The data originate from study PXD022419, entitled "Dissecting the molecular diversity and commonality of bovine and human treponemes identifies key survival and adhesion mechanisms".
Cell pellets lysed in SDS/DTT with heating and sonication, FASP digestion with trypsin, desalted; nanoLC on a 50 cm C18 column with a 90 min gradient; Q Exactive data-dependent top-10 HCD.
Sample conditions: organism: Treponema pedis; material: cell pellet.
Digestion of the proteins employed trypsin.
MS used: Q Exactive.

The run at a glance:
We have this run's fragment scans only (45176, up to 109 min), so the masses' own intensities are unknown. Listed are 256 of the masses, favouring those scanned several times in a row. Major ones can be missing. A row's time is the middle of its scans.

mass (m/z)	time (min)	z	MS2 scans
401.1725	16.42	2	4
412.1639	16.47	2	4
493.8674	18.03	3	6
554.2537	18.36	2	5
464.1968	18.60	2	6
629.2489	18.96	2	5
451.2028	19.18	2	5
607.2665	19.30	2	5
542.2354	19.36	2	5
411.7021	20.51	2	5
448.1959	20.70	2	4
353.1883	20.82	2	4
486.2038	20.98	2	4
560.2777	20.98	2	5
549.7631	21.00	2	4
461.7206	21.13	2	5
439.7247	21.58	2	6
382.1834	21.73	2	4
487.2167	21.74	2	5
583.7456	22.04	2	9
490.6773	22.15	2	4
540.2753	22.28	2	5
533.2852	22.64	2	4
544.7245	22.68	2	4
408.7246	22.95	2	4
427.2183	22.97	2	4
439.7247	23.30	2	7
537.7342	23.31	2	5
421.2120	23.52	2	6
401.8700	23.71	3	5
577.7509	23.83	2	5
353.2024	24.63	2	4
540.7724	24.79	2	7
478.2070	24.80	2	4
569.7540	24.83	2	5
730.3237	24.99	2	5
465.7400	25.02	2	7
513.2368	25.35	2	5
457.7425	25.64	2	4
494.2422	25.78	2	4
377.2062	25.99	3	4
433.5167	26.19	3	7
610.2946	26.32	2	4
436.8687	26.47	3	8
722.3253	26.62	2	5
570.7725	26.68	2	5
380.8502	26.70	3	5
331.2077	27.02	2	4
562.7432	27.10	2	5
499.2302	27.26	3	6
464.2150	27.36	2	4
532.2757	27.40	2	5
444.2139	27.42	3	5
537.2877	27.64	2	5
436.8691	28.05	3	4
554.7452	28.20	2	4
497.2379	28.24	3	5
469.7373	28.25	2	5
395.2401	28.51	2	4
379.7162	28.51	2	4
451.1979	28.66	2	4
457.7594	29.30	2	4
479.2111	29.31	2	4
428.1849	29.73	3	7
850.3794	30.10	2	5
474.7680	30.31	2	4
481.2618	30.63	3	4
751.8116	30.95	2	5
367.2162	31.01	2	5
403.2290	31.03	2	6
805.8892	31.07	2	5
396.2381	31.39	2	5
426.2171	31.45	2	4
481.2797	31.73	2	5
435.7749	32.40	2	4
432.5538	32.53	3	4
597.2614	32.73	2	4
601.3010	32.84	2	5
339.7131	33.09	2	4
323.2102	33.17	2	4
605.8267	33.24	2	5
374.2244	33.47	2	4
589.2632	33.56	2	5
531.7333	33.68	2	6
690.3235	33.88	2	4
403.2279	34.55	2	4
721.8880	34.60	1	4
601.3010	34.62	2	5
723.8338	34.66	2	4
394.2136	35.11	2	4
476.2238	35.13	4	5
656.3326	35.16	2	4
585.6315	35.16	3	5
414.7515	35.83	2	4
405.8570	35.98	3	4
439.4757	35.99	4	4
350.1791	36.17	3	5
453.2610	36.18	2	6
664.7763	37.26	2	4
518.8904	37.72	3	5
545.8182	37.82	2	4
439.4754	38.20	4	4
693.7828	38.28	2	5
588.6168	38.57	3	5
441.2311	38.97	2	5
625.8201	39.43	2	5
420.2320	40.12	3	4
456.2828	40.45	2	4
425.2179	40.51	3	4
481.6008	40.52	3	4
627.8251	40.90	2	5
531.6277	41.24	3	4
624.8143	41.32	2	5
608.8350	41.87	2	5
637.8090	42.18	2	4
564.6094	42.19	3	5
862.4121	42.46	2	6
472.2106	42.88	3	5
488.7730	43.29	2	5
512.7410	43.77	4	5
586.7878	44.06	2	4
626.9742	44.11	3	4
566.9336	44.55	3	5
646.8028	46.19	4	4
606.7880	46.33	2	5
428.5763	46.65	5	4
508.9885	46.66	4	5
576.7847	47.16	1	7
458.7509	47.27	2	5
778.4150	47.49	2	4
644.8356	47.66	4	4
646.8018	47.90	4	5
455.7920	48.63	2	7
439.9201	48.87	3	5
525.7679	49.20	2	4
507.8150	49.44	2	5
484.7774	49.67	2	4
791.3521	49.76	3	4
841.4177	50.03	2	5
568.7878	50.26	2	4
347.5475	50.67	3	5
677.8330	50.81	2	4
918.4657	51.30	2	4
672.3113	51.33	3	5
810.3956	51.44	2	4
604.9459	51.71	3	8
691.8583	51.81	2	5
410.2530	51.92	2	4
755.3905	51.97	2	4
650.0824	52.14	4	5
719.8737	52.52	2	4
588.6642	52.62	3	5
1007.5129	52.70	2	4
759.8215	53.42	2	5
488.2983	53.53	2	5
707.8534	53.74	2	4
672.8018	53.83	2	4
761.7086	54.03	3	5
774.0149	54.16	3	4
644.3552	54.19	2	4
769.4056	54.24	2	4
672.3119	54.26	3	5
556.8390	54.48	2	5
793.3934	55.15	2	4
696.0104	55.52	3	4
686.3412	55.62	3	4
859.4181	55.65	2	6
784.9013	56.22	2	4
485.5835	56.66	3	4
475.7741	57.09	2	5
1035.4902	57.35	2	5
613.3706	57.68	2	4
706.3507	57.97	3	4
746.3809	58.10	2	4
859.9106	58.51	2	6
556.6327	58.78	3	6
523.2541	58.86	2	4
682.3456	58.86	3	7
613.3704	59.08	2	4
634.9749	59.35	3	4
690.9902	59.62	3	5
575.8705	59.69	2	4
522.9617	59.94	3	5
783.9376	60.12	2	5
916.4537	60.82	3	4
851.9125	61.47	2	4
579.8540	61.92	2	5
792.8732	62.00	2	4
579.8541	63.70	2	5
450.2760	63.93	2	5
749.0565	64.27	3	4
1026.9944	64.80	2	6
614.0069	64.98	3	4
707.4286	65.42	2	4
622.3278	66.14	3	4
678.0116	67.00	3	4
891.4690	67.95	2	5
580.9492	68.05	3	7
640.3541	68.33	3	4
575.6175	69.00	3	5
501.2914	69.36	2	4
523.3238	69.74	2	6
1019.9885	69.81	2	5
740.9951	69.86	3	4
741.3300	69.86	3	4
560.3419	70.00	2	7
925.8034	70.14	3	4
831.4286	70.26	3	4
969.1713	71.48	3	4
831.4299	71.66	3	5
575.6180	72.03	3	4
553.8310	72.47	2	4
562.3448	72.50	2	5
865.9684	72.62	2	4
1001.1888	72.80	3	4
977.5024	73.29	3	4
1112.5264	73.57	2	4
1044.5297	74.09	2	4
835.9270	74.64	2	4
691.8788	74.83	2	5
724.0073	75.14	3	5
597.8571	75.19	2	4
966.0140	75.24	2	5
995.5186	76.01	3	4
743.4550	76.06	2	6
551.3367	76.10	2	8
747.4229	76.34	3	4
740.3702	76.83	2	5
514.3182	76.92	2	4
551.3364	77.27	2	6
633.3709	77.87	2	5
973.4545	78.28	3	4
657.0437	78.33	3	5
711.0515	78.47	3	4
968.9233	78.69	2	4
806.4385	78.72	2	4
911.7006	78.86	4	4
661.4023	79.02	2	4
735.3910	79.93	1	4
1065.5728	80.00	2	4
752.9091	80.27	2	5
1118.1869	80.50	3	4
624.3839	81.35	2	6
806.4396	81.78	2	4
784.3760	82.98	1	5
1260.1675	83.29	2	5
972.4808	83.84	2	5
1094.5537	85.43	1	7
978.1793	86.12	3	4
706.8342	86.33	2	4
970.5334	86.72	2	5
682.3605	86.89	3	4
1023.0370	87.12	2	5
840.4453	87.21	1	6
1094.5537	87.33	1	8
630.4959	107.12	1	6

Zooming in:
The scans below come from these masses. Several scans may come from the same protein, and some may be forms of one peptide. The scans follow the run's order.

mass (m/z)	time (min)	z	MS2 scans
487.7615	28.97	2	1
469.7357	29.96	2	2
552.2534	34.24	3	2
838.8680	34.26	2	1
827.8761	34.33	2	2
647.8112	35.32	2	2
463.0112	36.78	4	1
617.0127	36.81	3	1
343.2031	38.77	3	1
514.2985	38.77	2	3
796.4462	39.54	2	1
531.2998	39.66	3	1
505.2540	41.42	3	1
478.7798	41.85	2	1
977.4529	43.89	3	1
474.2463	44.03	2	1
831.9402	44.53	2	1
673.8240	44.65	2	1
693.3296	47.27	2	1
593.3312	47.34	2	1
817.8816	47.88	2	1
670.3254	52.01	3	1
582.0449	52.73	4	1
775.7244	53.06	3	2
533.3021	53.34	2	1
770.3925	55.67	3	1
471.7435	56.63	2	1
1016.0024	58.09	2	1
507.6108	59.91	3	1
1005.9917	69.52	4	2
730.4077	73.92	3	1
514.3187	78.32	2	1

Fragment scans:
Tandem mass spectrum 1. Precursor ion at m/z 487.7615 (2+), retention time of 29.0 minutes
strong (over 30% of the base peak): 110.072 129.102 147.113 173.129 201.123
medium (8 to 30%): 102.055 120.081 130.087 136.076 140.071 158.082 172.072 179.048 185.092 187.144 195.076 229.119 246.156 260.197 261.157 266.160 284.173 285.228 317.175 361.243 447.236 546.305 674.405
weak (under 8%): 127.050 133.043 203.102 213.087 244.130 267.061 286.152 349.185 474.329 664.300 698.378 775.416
Top hit: NGEAELTLK
Probability: 90%
Alternatives: -
Explained peaks: 102.055 -> imm(E), 129.102 -> y1-H2O, 130.087 -> y1-NH3, 147.113 -> y1, 172.072 -> b2, 260.197 -> y2, 361.243 -> y3, 474.329 -> y4, 674.405 -> y6

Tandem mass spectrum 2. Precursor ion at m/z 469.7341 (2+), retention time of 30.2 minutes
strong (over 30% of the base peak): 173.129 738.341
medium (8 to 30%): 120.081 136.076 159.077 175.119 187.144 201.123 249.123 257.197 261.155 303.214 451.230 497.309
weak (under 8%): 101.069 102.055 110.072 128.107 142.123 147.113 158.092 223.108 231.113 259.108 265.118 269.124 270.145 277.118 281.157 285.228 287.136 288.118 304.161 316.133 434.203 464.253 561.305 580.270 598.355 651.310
Top hit: SISAEFER
Probability: 99%
Alternatives: -
Explained peaks: 102.055 -> imm(E), 120.081 -> imm(F), 158.092 -> y1-NH3, 159.077 -> int SA, 173.129 -> a2, 175.119 -> y1, 201.123 -> b2, 249.123 -> int EF-CO, 259.108 -> int EF-H2O, 270.145 -> b3-H2O, 277.118 -> int EF, 287.136 -> y2-NH3, 288.118 -> int SAE, 304.161 -> y2, 434.203 -> y3-NH3, 451.230 -> y3, 580.270 -> y4, 651.310 -> y5, 738.341 -> y6

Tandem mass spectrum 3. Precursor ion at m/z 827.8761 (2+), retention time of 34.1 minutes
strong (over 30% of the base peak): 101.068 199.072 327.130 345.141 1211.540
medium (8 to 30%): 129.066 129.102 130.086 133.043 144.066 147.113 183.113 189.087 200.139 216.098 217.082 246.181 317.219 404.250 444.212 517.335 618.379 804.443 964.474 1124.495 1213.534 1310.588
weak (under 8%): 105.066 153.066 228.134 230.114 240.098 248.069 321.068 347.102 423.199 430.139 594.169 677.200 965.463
Top hit: DTQVSC(+57.02)C(+57.02)GETLSAVK
Probability: 99%
Alternatives: -
Explained peaks: 129.102 -> y1-H2O, 130.086 -> y1-NH3, 133.043 -> imm(C(cam)), 147.113 -> y1, 189.087 -> a2, 199.072 -> b2-H2O, 200.139 -> int QV-CO, 217.082 -> b2, 228.134 -> int QV, 230.114 -> int TQ, 246.181 -> y2, 248.069 -> int SC(+57.02), 317.219 -> y3, 321.068 -> int C(+57.02)C(+57.02), 327.130 -> b3-H2O, 345.141 -> b3, 347.102 -> int C(+57.02)GE, 404.250 -> y4, 444.212 -> b4, 517.335 -> y5, 618.379 -> y6, 804.443 -> y8, 964.474 -> y9, 1124.495 -> y10, 1211.540 -> y11

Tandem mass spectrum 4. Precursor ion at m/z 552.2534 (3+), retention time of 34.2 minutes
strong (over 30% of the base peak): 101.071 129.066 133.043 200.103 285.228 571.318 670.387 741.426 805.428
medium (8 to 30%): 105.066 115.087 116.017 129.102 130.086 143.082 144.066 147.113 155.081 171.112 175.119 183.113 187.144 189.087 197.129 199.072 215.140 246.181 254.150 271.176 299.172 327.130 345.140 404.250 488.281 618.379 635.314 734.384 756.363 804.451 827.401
Same neutral mass as scan 3, at another charge and at about the same time. The peaks in common include scan 3's b3, y1, y2, y4, y6 and y8.
Top hit: DTQVSC(+57.02)C(+57.02)GETLSAVK
Probability: 90%
Alternatives: -
Explained peaks: 101.071 -> imm(Q), 129.102 -> y1-H2O, 130.086 -> y1-NH3, 133.043 -> imm(C(cam)), 147.113 -> y1, 189.087 -> a2, 199.072 -> b2-H2O, 246.181 -> y2, 327.130 -> b3-H2O, 345.140 -> b3, 404.250 -> y4, 618.379 -> y6, 804.451 -> y8
Probable co-eluting peptide: AGAVAVM(+15.99)ALER (2+), giving 129.066 -> b2, 175.119 -> y1, 200.103 -> b3, 299.172 -> b4, 488.281 -> y4, 635.314 -> y5, 734.384 -> y6, 805.428 -> y7

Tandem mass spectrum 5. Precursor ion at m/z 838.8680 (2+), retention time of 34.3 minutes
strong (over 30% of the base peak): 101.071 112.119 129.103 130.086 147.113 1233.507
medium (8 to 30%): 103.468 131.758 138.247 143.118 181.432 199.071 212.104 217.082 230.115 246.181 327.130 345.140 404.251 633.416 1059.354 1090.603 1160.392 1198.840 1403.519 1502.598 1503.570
Compared with scan 4, the neutral mass is about 21.98 Da heavier. Recurring here: scan 4's b3, y1, y2 and y4.
Top hit: DTQVSC(+57.02)C(+57.02)GETLSAVK with a sodium ion in place of a proton (+21.982 Da); the site is not settled
Probability: 90%
Alternatives: -
Explained peaks: 101.071 -> imm(Q), 129.103 -> y1-H2O, 130.086 -> y1-NH3, 147.113 -> y1, 199.071 -> b2-H2O, 212.104 -> int TQ-H2O, 217.082 -> b2, 230.115 -> int TQ, 246.181 -> y2, 327.130 -> b3-H2O, 345.140 -> b3, 404.251 -> y4, 1059.354 -> b9, 1160.392 -> b10, 1233.507 -> y11

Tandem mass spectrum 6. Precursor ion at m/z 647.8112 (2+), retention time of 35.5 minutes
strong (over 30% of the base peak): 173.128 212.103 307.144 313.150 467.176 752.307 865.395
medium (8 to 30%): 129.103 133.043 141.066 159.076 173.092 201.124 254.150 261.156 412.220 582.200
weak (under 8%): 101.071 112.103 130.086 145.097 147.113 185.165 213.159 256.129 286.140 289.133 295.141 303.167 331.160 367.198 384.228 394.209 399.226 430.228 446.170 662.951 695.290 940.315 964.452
Top hit: GTATVIGLDC(+57.02)C(+57.02)K
Probability: 99%
Alternatives: -
Explained peaks: 129.103 -> y1-H2O, 130.086 -> y1-NH3, 133.043 -> imm(C(cam)), 141.066 -> b2-H2O, 145.097 -> int TA-CO, 147.113 -> y1, 159.076 -> b2, 173.092 -> int TA, 173.128 -> int TV-CO, 185.165 -> int VI-CO, 201.124 -> int TV, 212.103 -> b3-H2O, 213.159 -> int VI, 286.140 -> int GLD, 289.133 -> y2-H2O, 303.167 -> a4, 307.144 -> y2, 313.150 -> b4-H2O, 331.160 -> b4, 399.226 -> int IGLD, 412.220 -> b5-H2O, 430.228 -> b5, 446.170 -> int GLDC(+57.02), 467.176 -> y3, 582.200 -> y4, 695.290 -> y5, 752.307 -> y6, 865.395 -> y7, 964.452 -> y8

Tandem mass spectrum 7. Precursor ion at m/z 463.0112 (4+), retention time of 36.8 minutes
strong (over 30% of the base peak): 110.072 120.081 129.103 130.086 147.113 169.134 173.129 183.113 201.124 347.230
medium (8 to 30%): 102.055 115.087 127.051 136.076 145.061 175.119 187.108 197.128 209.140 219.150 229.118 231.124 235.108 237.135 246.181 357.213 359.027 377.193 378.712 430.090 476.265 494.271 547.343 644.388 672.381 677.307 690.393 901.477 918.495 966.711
Top hit: EKHVPVVEVNGNTVTVK
Probability: 90%
Alternatives: -
Explained peaks: 102.055 -> a1, 110.072 -> imm(H), 129.103 -> y1-H2O, 130.086 -> y1-NH3, 147.113 -> y1, 246.181 -> y2, 347.230 -> y3, 377.193 -> b3-H2O, 476.265 -> b4-H2O, 494.271 -> b4, 547.343 -> y5, 672.381 -> b6-H2O, 690.393 -> b6, 901.477 -> b8-NH3, 918.495 -> b8

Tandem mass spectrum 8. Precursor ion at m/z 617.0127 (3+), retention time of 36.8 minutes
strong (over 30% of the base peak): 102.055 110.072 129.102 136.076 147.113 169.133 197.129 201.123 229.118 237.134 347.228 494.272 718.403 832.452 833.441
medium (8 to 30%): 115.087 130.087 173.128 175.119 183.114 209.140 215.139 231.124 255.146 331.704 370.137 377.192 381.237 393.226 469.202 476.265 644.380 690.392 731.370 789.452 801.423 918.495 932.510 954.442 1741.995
Same neutral mass as scan 7, at another charge and at about the same time. Shared peaks include scan 7's b4, b6, b8, y1 and y3.
Top hit: EKHVPVVEVNGNTVTVK
Probability: 99%
Alternatives: -
Explained peaks: 102.055 -> a1, 110.072 -> imm(H), 129.102 -> y1-H2O, 130.087 -> y1-NH3, 147.113 -> y1, 215.139 -> y4-NH3^2, 347.228 -> y3, 377.192 -> b3-H2O, 476.265 -> b4-H2O, 494.272 -> b4, 690.392 -> b6, 718.403 -> y7, 789.452 -> b7, 832.452 -> y8, 918.495 -> b8

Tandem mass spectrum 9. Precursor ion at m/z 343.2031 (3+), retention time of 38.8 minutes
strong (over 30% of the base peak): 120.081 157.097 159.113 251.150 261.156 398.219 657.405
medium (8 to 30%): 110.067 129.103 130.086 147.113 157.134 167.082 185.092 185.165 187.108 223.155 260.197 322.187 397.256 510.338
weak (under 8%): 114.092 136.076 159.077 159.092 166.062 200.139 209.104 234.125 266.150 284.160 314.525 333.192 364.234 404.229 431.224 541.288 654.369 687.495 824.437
Top hit: SPSVFLHIK
Probability: 98%
Alternatives: -
Explained peaks: 120.081 -> imm(F), 129.103 -> y1-H2O, 130.086 -> y1-NH3, 147.113 -> y1, 157.097 -> a2, 167.082 -> b2-H2O, 185.092 -> b2, 260.197 -> y2, 266.150 -> int PSV-H2O, 284.160 -> int PSV, 364.234 -> int LHI, 397.256 -> y3, 398.219 -> int FLH, 510.338 -> y4, 657.405 -> y5

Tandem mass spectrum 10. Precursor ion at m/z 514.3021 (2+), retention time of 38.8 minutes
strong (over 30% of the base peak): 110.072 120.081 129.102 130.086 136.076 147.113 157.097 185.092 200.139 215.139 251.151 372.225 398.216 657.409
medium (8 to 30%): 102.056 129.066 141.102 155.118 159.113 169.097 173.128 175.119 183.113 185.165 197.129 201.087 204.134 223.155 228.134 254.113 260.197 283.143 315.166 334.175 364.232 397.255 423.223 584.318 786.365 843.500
Same neutral mass as scan 9, at another charge and at about the same time. The peaks in common include scan 9's b2, y1, y2, y3 and y5.
Top hit: SPSVFLHIK
Probability: 99%
Alternatives: -
Explained peaks: 110.072 -> imm(H), 120.081 -> imm(F), 129.102 -> y1-H2O, 130.086 -> y1-NH3, 147.113 -> y1, 157.097 -> a2, 185.092 -> b2, 223.155 -> int LH-CO, 251.151 -> int LH, 254.113 -> b3-H2O, 260.197 -> y2, 334.175 -> int SVF, 364.232 -> int LHI, 397.255 -> y3, 398.216 -> int FLH, 657.409 -> y5, 843.500 -> y7

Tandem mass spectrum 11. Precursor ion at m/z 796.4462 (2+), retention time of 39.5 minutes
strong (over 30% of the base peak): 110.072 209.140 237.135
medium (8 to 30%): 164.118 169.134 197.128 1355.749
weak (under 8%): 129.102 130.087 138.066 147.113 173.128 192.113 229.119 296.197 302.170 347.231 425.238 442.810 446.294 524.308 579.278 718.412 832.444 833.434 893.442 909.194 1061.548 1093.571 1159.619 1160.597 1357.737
Compared with scan 7, this peptide measures about 257.14 Da lighter. The peaks in common include that scan's y1 and y3. Shifted by that mass: scan 7's b4 to 237.135 (b2 here).
Top hit: HVPVVEVNGNTVTVK
Probability: 99%
Alternatives: -
Explained peaks: 110.072 -> imm(H), 129.102 -> y1-H2O, 130.087 -> y1-NH3, 147.113 -> y1, 169.134 -> int VP-CO, 197.128 -> int VP, 209.140 -> a2, 229.119 -> int VE, 237.135 -> b2, 296.197 -> int VPV, 302.170 -> int TVT, 347.231 -> y3, 425.238 -> int PVVE, 446.294 -> y4, 524.308 -> int PVVEV, 718.412 -> y7, 832.444 -> y8, 1159.619 -> y11, 1355.749 -> y13

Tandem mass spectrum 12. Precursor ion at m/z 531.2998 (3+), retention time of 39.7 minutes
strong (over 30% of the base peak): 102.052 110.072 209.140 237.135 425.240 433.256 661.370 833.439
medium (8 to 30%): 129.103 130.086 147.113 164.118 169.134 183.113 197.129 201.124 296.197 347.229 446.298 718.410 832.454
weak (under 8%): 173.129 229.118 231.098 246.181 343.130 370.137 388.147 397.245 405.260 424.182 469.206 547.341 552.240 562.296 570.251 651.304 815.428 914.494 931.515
Same neutral mass as scan 11, at another charge and at about the same time. The peaks in common include that scan's b2, y1, y3, y4, y7 and y8.
Top hit: HVPVVEVNGNTVTVK
Probability: 99%
Alternatives: -
Explained peaks: 110.072 -> imm(H), 129.103 -> y1-H2O, 130.086 -> y1-NH3, 147.113 -> y1, 169.134 -> int VP-CO, 173.129 -> int TV-CO, 183.113 -> int TV-H2O, 197.129 -> int VP, 201.124 -> int TV, 209.140 -> a2, 229.118 -> int VE, 237.135 -> b2, 246.181 -> y2, 296.197 -> int VPV, 347.229 -> y3, 405.260 -> a4, 425.240 -> int PVVE, 433.256 -> b4, 446.298 -> y4, 547.341 -> y5, 661.370 -> b6, 718.410 -> y7, 815.428 -> y8-NH3, 832.454 -> y8, 914.494 -> y9-NH3

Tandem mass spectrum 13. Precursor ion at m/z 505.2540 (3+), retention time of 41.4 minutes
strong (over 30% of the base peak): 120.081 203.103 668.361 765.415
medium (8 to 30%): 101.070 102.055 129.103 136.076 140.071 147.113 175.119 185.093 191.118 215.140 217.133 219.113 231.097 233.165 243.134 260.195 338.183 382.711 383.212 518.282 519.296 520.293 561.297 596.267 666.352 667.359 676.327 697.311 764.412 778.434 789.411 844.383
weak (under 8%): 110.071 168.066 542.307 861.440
Top hit: KQWVQFTEEYR
Probability: 99%
Alternatives: -
Explained peaks: 101.070 -> imm(Q), 102.055 -> imm(E), 120.081 -> imm(F), 136.076 -> imm(Y), 175.119 -> y1, 338.183 -> y2, 542.307 -> b4, 596.267 -> y4, 697.311 -> y5, 844.383 -> y6

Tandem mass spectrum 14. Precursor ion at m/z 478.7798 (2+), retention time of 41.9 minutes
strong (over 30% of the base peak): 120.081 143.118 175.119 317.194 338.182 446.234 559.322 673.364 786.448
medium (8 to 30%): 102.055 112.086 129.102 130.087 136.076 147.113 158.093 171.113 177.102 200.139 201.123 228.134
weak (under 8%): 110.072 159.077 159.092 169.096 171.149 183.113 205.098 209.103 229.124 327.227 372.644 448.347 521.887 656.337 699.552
Top hit: GILNLEAAR
Probability: 98%
Alternatives: -
Explained peaks: 102.055 -> imm(E), 112.086 -> imm(R-NH3), 143.118 -> a2, 158.093 -> y1-NH3, 171.113 -> b2, 175.119 -> y1, 200.139 -> int LN-CO, 228.134 -> int LN, 317.194 -> y3, 446.234 -> y4, 559.322 -> y5, 656.337 -> y6-NH3, 673.364 -> y6, 786.448 -> y7

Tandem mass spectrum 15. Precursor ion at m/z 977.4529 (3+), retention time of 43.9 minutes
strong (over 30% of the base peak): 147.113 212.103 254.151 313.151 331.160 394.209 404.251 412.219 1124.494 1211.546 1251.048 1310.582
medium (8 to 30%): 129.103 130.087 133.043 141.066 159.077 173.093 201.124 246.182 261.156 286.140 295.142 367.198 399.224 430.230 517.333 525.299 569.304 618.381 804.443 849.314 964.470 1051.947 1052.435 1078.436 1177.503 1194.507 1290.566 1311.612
Compared with scan 4, this peptide measures about 1275.60 Da heavier. The peaks in common include that scan's y1, y2, y4, y6 and y8.
Top hit: GTATVIGLDC(+57.02)C(+57.02)KDTQVSC(+57.02)C(+57.02)GETLSAVK
Probability: 99%
Alternatives: -
Explained peaks: 129.103 -> y1-H2O, 130.087 -> y1-NH3, 133.043 -> imm(C(cam)), 141.066 -> b2-H2O, 147.113 -> y1, 159.077 -> b2, 173.093 -> int TA, 201.124 -> int TV, 212.103 -> b3-H2O, 246.182 -> y2, 286.140 -> int GLD, 313.151 -> b4-H2O, 331.160 -> b4, 394.209 -> y8-NH3^2, 399.224 -> int IGLD, 404.251 -> y4, 412.219 -> b5-H2O, 430.230 -> b5, 517.333 -> y5, 525.299 -> b6-H2O, 618.381 -> y6, 804.443 -> y8, 964.470 -> y9, 1051.947 -> y18^2, 1124.494 -> y10, 1194.507 -> y21^2, 1211.546 -> y11, 1251.048 -> y22^2, 1310.582 -> y12

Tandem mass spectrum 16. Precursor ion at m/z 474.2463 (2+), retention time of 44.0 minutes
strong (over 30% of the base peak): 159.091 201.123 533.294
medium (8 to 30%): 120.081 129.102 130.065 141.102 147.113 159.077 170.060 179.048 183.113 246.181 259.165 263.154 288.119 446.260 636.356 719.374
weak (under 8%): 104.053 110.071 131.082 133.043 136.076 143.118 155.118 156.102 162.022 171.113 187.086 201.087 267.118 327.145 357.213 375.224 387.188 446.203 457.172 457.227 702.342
Top hit: DLWSAEVK
Probability: 99%
Alternatives: -
Explained peaks: 129.102 -> y1-H2O, 131.082 -> int SA-CO, 147.113 -> y1, 159.077 -> int SA, 159.091 -> imm(W), 201.087 -> int AE, 201.123 -> a2, 246.181 -> y2, 288.119 -> int SAE, 357.213 -> y3-H2O, 375.224 -> y3, 387.188 -> int SAEV, 446.260 -> y4, 533.294 -> y5, 702.342 -> y6-NH3, 719.374 -> y6

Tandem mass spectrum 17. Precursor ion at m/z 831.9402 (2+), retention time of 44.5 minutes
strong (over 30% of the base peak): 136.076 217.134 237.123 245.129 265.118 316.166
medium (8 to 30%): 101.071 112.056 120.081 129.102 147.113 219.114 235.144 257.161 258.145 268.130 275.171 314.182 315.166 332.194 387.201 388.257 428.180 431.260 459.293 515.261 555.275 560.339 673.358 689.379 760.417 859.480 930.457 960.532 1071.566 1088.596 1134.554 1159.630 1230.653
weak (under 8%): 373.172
Top hit: STPFAAQTVAETAIQK
Probability: 99%
Alternatives: -
Explained peaks: 101.071 -> imm(Q), 120.081 -> imm(F), 129.102 -> y1-H2O, 147.113 -> y1, 257.161 -> y2-H2O, 258.145 -> a3, 268.130 -> b3-H2O, 275.171 -> y2, 316.166 -> int PFA, 373.172 -> int AETA, 387.201 -> int PFAA, 388.257 -> y3, 459.293 -> y4, 515.261 -> int PFAAQ, 560.339 -> y5, 689.379 -> y6, 760.417 -> y7, 859.480 -> y8, 960.532 -> y9, 1071.566 -> y10-NH3, 1088.596 -> y10, 1159.630 -> y11, 1230.653 -> y12
Probable co-eluting peptide: TYYVGFDAAGGGAVQGK (2+), giving 265.118 -> b2, 332.194 -> y3, 428.180 -> b3, 431.260 -> y4, 673.358 -> y8, 930.457 -> y11, 1134.554 -> y13

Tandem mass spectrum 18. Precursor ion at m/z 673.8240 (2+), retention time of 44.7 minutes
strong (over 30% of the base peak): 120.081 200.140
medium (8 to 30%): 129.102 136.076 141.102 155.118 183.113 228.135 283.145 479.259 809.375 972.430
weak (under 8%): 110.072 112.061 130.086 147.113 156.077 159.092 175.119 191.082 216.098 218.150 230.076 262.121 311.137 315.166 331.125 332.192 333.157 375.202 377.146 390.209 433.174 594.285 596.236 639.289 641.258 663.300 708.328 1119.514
Top hit: NIFYTNDFNAK
Probability: 99%
Alternatives: -
Explained peaks: 120.081 -> imm(F), 129.102 -> y1-H2O, 130.086 -> y1-NH3, 136.076 -> imm(Y), 147.113 -> y1, 200.140 -> a2, 216.098 -> int TN, 218.150 -> y2, 228.135 -> b2, 230.076 -> int ND, 283.145 -> int FY-CO, 311.137 -> int FY, 315.166 -> y3-NH3, 331.125 -> int TND, 332.192 -> y3, 333.157 -> int FNA, 375.202 -> b3, 377.146 -> int NDF, 479.259 -> y4, 594.285 -> y5, 708.328 -> y6, 809.375 -> y7, 972.430 -> y8, 1119.514 -> y9

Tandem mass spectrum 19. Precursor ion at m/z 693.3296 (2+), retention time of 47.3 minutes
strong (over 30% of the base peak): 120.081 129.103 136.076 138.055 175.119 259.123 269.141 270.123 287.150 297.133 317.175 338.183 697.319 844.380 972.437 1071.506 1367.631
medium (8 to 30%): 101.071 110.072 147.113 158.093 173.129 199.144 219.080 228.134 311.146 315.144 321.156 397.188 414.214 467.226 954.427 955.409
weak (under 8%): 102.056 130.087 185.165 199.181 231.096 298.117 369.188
Against scan 13, this peptide measures about 128.10 Da lighter. The peaks in common include that scan's y1, y2, y5 and y6. Shifted by that mass: scan 13's b4 to 414.214 (b3 here).
Top hit: QWVQFTEEYR
Probability: 99%
Alternatives: -
Explained peaks: 101.071 -> a1, 102.056 -> imm(E), 120.081 -> imm(F), 136.076 -> imm(Y), 158.093 -> y1-NH3, 175.119 -> y1, 228.134 -> int VQ, 231.096 -> int TE, 287.150 -> a2, 297.133 -> b2-H2O, 298.117 -> b2-NH3, 315.144 -> b2, 321.156 -> y2-NH3, 338.183 -> y2, 397.188 -> b3-NH3, 414.214 -> b3, 467.226 -> y3, 697.319 -> y5, 844.380 -> y6, 954.427 -> y7-H2O, 955.409 -> y7-NH3, 972.437 -> y7, 1071.506 -> y8

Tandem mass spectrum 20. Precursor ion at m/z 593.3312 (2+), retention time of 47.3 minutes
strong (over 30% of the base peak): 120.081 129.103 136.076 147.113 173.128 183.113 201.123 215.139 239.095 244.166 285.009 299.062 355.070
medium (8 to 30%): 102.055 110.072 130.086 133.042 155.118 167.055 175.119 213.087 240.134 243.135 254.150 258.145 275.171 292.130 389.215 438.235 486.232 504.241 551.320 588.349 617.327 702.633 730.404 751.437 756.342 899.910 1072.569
Top hit: LSAYSLLYQK
Probability: 99%
Alternatives: -
Explained peaks: 129.103 -> y1-H2O, 130.086 -> y1-NH3, 136.076 -> imm(Y), 147.113 -> y1, 173.128 -> a2, 183.113 -> b2-H2O, 201.123 -> b2, 244.166 -> a3, 254.150 -> b3-H2O, 258.145 -> y2-NH3, 275.171 -> y2, 292.130 -> int YQ, 438.235 -> y3, 504.241 -> b5-H2O, 551.320 -> y4, 617.327 -> b6-H2O, 751.437 -> y6, 1072.569 -> y9

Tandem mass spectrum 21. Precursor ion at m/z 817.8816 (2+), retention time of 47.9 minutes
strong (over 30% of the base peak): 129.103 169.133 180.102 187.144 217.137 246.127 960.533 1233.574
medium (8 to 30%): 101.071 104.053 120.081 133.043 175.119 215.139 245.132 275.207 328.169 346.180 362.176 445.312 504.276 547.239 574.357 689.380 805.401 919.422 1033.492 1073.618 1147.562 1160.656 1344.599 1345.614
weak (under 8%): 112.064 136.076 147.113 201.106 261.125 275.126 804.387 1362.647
Top hit: C(+57.02)IQSNLDNWSLER
Probability: 90%
Alternatives: -
Explained peaks: 101.071 -> imm(Q), 133.043 -> a1, 175.119 -> y1, 246.127 -> a2, 504.276 -> y4, 804.387 -> y6, 919.422 -> y7, 1233.574 -> y10, 1344.599 -> y11-NH3
Probable co-eluting peptide: IM(+15.99)TIETADSANMSIGTIDEGLKK (3+), giving 147.113 -> y1, 261.125 -> b2, 275.207 -> y2, 362.176 -> b3, 445.312 -> y4, 574.357 -> y5, 689.380 -> y6, 960.533 -> y9, 1073.618 -> y10

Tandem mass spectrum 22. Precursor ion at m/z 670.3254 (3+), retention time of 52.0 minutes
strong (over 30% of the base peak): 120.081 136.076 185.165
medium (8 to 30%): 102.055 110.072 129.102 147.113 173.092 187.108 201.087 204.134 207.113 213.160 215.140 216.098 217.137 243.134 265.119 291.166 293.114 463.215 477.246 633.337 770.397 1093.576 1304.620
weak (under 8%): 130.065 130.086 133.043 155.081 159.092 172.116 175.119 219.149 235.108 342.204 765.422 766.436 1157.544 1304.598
Top hit: VIEAYEFC(+57.02)NLHGVWSGK
Probability: 99%
Alternatives: -
Explained peaks: 102.055 -> imm(E), 110.072 -> imm(H), 120.081 -> imm(F), 129.102 -> y1-H2O, 130.086 -> y1-NH3, 133.043 -> imm(C(cam)), 136.076 -> imm(Y), 147.113 -> y1, 159.092 -> imm(W), 173.092 -> int EA-CO, 185.165 -> a2, 187.108 -> y2-NH3, 201.087 -> int EA, 204.134 -> y2, 207.113 -> int AY-CO, 213.160 -> b2, 215.140 -> int IE-CO, 235.108 -> int AY, 243.134 -> int IE, 265.119 -> int YE-CO, 291.166 -> y3, 293.114 -> int YE, 342.204 -> b3, 477.246 -> y4, 633.337 -> y6, 770.397 -> y7, 1157.544 -> y10, 1304.620 -> y11

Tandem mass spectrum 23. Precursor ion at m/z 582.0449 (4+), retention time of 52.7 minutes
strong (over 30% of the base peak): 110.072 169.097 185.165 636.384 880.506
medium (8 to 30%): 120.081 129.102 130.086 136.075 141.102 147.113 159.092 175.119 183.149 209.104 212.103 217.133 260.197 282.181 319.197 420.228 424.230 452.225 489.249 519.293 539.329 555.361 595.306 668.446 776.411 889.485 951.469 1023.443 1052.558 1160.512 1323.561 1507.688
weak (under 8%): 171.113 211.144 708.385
Top hit: IGSVAHPM(+15.99)TPEHYIAWVC(+57.02)LK
Probability: 90%
Alternatives: -
Explained peaks: 110.072 -> imm(H), 129.102 -> y1-H2O, 130.086 -> y1-NH3, 136.075 -> imm(Y), 147.113 -> y1, 159.092 -> imm(W), 171.113 -> b2, 260.197 -> y2, 420.228 -> y3, 519.293 -> y4, 595.306 -> y9^2, 776.411 -> y6, 889.485 -> y7, 1052.558 -> y8

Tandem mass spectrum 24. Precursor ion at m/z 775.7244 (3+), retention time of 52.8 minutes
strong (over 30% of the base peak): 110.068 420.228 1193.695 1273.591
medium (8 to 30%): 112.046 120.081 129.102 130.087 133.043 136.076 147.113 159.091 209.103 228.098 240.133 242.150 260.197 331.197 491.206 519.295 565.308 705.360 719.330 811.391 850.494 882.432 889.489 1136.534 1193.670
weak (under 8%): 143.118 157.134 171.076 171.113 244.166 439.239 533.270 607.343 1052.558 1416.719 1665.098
The same neutral mass as scan 23, in a different charge state and at about the same time. The peaks in common include scan 23's b2, y1, y2, y3, y4, y7 and y8.
Top hit: IGSVAHPM(+15.99)TPEHYIAWVC(+57.02)LK
Probability: 90%
Alternatives: -
Explained peaks: 129.102 -> y1-H2O, 130.087 -> y1-NH3, 133.043 -> imm(C(cam)), 136.076 -> imm(Y), 143.118 -> a2, 147.113 -> y1, 159.091 -> imm(W), 171.113 -> b2, 240.133 -> b3-H2O, 260.197 -> y2, 420.228 -> y3, 519.295 -> y4, 565.308 -> b6, 889.489 -> y7, 1052.558 -> y8, 1136.534 -> b11, 1273.591 -> b12

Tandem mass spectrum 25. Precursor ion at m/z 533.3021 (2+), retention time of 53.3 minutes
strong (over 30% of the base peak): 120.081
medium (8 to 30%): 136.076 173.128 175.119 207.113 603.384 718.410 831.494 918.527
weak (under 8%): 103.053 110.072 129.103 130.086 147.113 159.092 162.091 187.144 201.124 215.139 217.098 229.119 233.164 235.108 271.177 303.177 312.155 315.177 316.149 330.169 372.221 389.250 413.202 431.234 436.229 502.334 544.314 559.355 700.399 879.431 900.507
Top hit: FSLDTLTIR
Probability: 99%
Alternatives: -
Explained peaks: 120.081 -> imm(F), 173.128 -> int SL-CO, 175.119 -> y1, 187.144 -> int TL-CO, 201.124 -> int SL, 207.113 -> a2, 215.139 -> int TL, 217.098 -> b2-H2O, 229.119 -> int LD, 235.108 -> b2, 271.177 -> y2-NH3, 312.155 -> int LDT-H2O, 316.149 -> int SLD, 330.169 -> int LDT, 372.221 -> y3-NH3, 389.250 -> y3, 502.334 -> y4, 603.384 -> y5, 700.399 -> y6-H2O, 718.410 -> y6, 831.494 -> y7, 918.527 -> y8

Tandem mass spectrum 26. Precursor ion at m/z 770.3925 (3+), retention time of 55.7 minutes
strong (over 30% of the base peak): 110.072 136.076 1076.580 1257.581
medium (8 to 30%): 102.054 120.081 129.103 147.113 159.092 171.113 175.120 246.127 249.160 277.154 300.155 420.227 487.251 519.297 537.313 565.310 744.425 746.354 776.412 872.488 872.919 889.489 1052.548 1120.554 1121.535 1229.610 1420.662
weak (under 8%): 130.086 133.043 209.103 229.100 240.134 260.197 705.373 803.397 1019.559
Compared with scan 23, this peptide measures about 15.99 Da lighter. Shared peaks include scan 23's b2, y1, y2, y3, y4, y6, y7 and y8.
Top hit: IGSVAHPMTPEHYIAWVC(+57.02)LK
Probability: 99%
Alternatives: -
Explained peaks: 102.054 -> imm(E), 110.072 -> imm(H), 129.103 -> y1-H2O, 130.086 -> y1-NH3, 133.043 -> imm(C(cam)), 136.076 -> imm(Y), 147.113 -> y1, 159.092 -> imm(W), 171.113 -> b2, 209.103 -> int AH, 229.100 -> int PM, 240.134 -> b3-H2O, 249.160 -> int YI-CO, 260.197 -> y2, 277.154 -> int YI, 420.227 -> y3, 487.251 -> b10-H2O^2, 519.297 -> y4, 537.313 -> a6, 565.310 -> b6, 705.373 -> y5, 776.412 -> y6, 872.919 -> y14^2, 889.489 -> y7, 1052.548 -> y8, 1120.554 -> b11, 1229.610 -> a12, 1257.581 -> b12, 1420.662 -> b13

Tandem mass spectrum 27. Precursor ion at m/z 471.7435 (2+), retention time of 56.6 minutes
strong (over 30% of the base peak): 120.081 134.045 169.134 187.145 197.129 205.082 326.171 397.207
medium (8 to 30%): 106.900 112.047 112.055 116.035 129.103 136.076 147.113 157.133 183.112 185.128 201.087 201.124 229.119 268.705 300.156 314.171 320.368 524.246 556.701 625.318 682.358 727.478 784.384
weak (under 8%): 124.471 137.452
Top hit: LDPVEALAD
Probability: 99%
Alternatives: -
Explained peaks: 116.035 -> y1-H2O, 134.045 -> y1, 201.124 -> a2, 205.082 -> y2, 229.119 -> b2, 300.156 -> y3-H2O, 314.171 -> int EAL, 326.171 -> b3, 397.207 -> int PVEA, 625.318 -> b6

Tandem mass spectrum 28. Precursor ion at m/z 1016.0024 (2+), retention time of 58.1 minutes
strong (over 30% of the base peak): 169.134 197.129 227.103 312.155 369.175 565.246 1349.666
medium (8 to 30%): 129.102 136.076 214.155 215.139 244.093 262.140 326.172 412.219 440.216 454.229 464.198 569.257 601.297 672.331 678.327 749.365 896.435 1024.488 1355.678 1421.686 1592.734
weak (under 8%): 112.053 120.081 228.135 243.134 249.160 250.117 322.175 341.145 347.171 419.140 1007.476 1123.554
Top hit: ELPVDGAPEVQFAITSDDK
Probability: 99%
Alternatives: -
Explained peaks: 120.081 -> imm(F), 129.102 -> y1-H2O, 215.139 -> a2, 243.134 -> b2, 244.093 -> int DGA, 262.140 -> y2, 312.155 -> int PVD, 322.175 -> b3-H2O, 326.172 -> int PEV, 341.145 -> int DGAP, 347.171 -> int QFA, 369.175 -> int PVDG, 419.140 -> int TSDD, 440.216 -> int PVDGA, 454.229 -> int PEVQ, 464.198 -> y4, 565.246 -> y5, 601.297 -> int PEVQF, 672.331 -> int PEVQFA, 678.327 -> y6, 749.365 -> y7, 896.435 -> y8, 1007.476 -> p-NH3^2, 1024.488 -> y9, 1123.554 -> y10, 1349.666 -> y12, 1592.734 -> y15

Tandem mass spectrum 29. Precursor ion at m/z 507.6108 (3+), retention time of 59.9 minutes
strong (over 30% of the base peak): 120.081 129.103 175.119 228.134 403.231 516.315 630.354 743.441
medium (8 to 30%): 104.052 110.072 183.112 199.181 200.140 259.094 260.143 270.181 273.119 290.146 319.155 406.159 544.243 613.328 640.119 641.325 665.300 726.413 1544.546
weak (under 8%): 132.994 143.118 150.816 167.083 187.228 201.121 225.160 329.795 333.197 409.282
Top hit: MKEEFILNLIDR
Probability: 98%
Alternatives: -
Explained peaks: 104.052 -> imm(M), 120.081 -> imm(F), 175.119 -> y1, 200.140 -> int LN-CO, 228.134 -> int LN, 259.094 -> int EE, 260.143 -> b2, 273.119 -> y2-NH3, 290.146 -> y2, 403.231 -> y3, 406.159 -> int EEF, 516.315 -> y4, 613.328 -> y5-NH3, 630.354 -> y5, 665.300 -> b5, 726.413 -> y6-NH3, 743.441 -> y6

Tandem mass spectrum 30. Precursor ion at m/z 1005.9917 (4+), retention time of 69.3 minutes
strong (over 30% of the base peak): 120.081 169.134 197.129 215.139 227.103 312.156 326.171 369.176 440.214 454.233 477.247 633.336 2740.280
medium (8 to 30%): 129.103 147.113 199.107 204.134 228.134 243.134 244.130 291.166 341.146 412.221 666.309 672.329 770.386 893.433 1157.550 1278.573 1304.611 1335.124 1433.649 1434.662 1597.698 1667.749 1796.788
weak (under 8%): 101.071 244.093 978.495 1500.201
Relative to scan 22, the neutral mass is about 2011.98 Da heavier. Shared peaks include scan 22's y1, y2, y3, y4, y6, y7, y10 and y11.
Top hit: ELPVDGAPEVQFAITSDDKVIEAYEFC(+57.02)NLHGVWSGK
Probability: 90%
Alternatives: -
Explained peaks: 101.071 -> imm(Q), 120.081 -> imm(F), 129.103 -> y1-H2O, 147.113 -> y1, 204.134 -> y2, 215.139 -> a2, 243.134 -> b2, 244.093 -> int DGA, 291.166 -> y3, 312.156 -> int PVD, 326.171 -> int PEV, 341.146 -> int DGAP, 369.176 -> int PVDG, 440.214 -> int PVDGA, 477.247 -> y4, 633.336 -> y6, 672.329 -> int PEVQFA, 770.386 -> y7, 1157.550 -> y10, 1304.611 -> y11, 1433.649 -> y12, 1434.662 -> y25-H2O^2, 1667.749 -> y14, 1796.788 -> y15

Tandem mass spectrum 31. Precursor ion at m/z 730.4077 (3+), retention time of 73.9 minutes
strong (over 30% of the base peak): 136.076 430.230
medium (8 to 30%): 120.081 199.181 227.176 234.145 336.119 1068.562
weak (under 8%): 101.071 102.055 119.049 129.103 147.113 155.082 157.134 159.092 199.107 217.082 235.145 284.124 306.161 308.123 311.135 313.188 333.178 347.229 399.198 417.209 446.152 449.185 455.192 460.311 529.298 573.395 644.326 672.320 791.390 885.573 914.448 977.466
Top hit: LLNSEDIEYVQAQILLISK
Probability: 99%
Alternatives: -
Explained peaks: 101.071 -> imm(Q), 102.055 -> imm(E), 129.103 -> y1-H2O, 136.076 -> imm(Y), 147.113 -> y1, 199.181 -> a2, 217.082 -> int SE, 227.176 -> b2, 234.145 -> y2, 313.188 -> int AQI, 347.229 -> y3, 446.152 -> int NSED, 460.311 -> y4, 573.395 -> y5, 644.326 -> a6, 672.320 -> b6, 885.573 -> y8, 914.448 -> b8

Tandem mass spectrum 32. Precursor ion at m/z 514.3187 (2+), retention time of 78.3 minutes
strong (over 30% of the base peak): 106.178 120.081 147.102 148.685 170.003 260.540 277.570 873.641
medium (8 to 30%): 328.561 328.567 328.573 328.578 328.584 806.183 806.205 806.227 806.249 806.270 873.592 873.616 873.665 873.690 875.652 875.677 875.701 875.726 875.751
Top hit: no peptide assigned

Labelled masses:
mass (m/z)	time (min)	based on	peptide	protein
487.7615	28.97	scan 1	NGEAELTLK	accB
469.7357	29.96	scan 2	SISAEFER	Permease (S6A2R8)
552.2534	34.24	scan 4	DTQVSC(+57.02)C(+57.02)GETLSAVK	Desulfoferrodoxin/neelaredoxin (S6A7S0)
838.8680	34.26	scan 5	DTQVSC(+57.02)C(+57.02)GETLSAVK plus a sodium ion in place of a proton (+21.982 Da), site not determined	Desulfoferrodoxin/neelaredoxin (S6A7S0)
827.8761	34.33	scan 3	DTQVSC(+57.02)C(+57.02)GETLSAVK	Desulfoferrodoxin/neelaredoxin (S6A7S0)
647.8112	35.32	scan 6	GTATVIGLDC(+57.02)C(+57.02)K	Desulfoferrodoxin/neelaredoxin (S6A7S0)
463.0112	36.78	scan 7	EKHVPVVEVNGNTVTVK	Desulfoferrodoxin/neelaredoxin (S6A7S0)
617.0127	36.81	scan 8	EKHVPVVEVNGNTVTVK	Desulfoferrodoxin/neelaredoxin (S6A7S0)
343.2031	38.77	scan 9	SPSVFLHIK	accB
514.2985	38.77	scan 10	SPSVFLHIK	accB
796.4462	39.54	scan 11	HVPVVEVNGNTVTVK	Desulfoferrodoxin/neelaredoxin (S6A7S0)
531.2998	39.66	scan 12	HVPVVEVNGNTVTVK	Desulfoferrodoxin/neelaredoxin (S6A7S0)
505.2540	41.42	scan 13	KQWVQFTEEYR	Permease (S6A2R8)
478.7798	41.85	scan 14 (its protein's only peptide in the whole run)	GILNLEAAR	Phosphoesterase (S6A3X7) (rests on one peptide)
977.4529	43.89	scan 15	GTATVIGLDC(+57.02)C(+57.02)KDTQVSC(+57.02)C(+57.02)GETLSAVK	Desulfoferrodoxin/neelaredoxin (S6A7S0)
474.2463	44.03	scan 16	DLWSAEVK	Permease (S6A2R8)
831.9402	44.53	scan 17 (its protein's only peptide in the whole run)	STPFAAQTVAETAIQK	a variant or close relative of rpsK (rests on one peptide)
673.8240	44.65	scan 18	NIFYTNDFNAK	Permease (S6A2R8)
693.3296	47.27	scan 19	QWVQFTEEYR	Permease (S6A2R8)
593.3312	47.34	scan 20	LSAYSLLYQK	nusB
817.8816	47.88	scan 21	C(+57.02)IQSNLDNWSLER	nusB
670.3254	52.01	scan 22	VIEAYEFC(+57.02)NLHGVWSGK	Desulfoferrodoxin/neelaredoxin (S6A7S0)
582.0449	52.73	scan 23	IGSVAHPM(+15.99)TPEHYIAWVC(+57.02)LK	Desulfoferrodoxin/neelaredoxin (S6A7S0)
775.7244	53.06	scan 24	IGSVAHPM(+15.99)TPEHYIAWVC(+57.02)LK	Desulfoferrodoxin/neelaredoxin (S6A7S0)
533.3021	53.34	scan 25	FSLDTLTIR	Permease (S6A2R8)
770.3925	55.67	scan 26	IGSVAHPMTPEHYIAWVC(+57.02)LK	Desulfoferrodoxin/neelaredoxin (S6A7S0)
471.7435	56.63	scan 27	LDPVEALAD	Permease (S6A2R8)
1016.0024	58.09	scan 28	ELPVDGAPEVQFAITSDDK	Desulfoferrodoxin/neelaredoxin (S6A7S0)
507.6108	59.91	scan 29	MKEEFILNLIDR	accB
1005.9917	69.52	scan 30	ELPVDGAPEVQFAITSDDKVIEAYEFC(+57.02)NLHGVWSGK	Desulfoferrodoxin/neelaredoxin (S6A7S0)
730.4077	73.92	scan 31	LLNSEDIEYVQAQILLISK	Permease (S6A2R8)
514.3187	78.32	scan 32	unlabelled	-

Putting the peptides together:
- Scans 1, 9, 10 and 29: 3 peptides of Biotin carboxyl carrier protein of acetyl-CoA carboxylase (accB, S6A4K0, Treponema pedis). These scans cover residues 1-12 and 16-33 of its 175 residues.
- Scans 2, 13, 16, 18, 19, 25, 27 and 31: 8 peptides of Permease (TPE_0415, S6A2R8, Treponema pedis). These scans cover residues 46-62, 71-81, 93-103, 229-255 and 412-420 of its 420 residues.
- Scans 3, 4, 5, 6, 7, 8, 11, 12, 15, 22, 23, 24, 26, 28 and 30: 9 peptides of Desulfoferrodoxin/neelaredoxin (TPE_0071, S6A7S0, Treponema pedis). These scans cover residues 13-39, 48-84 and 93-128 of its 128 residues.
- Scans 20 and 21: 2 peptides of Transcription antitermination protein NusB (nusB, S5ZQ12, Treponema pedis). These scans cover residues 72-84 and 95-104 of its 142 residues.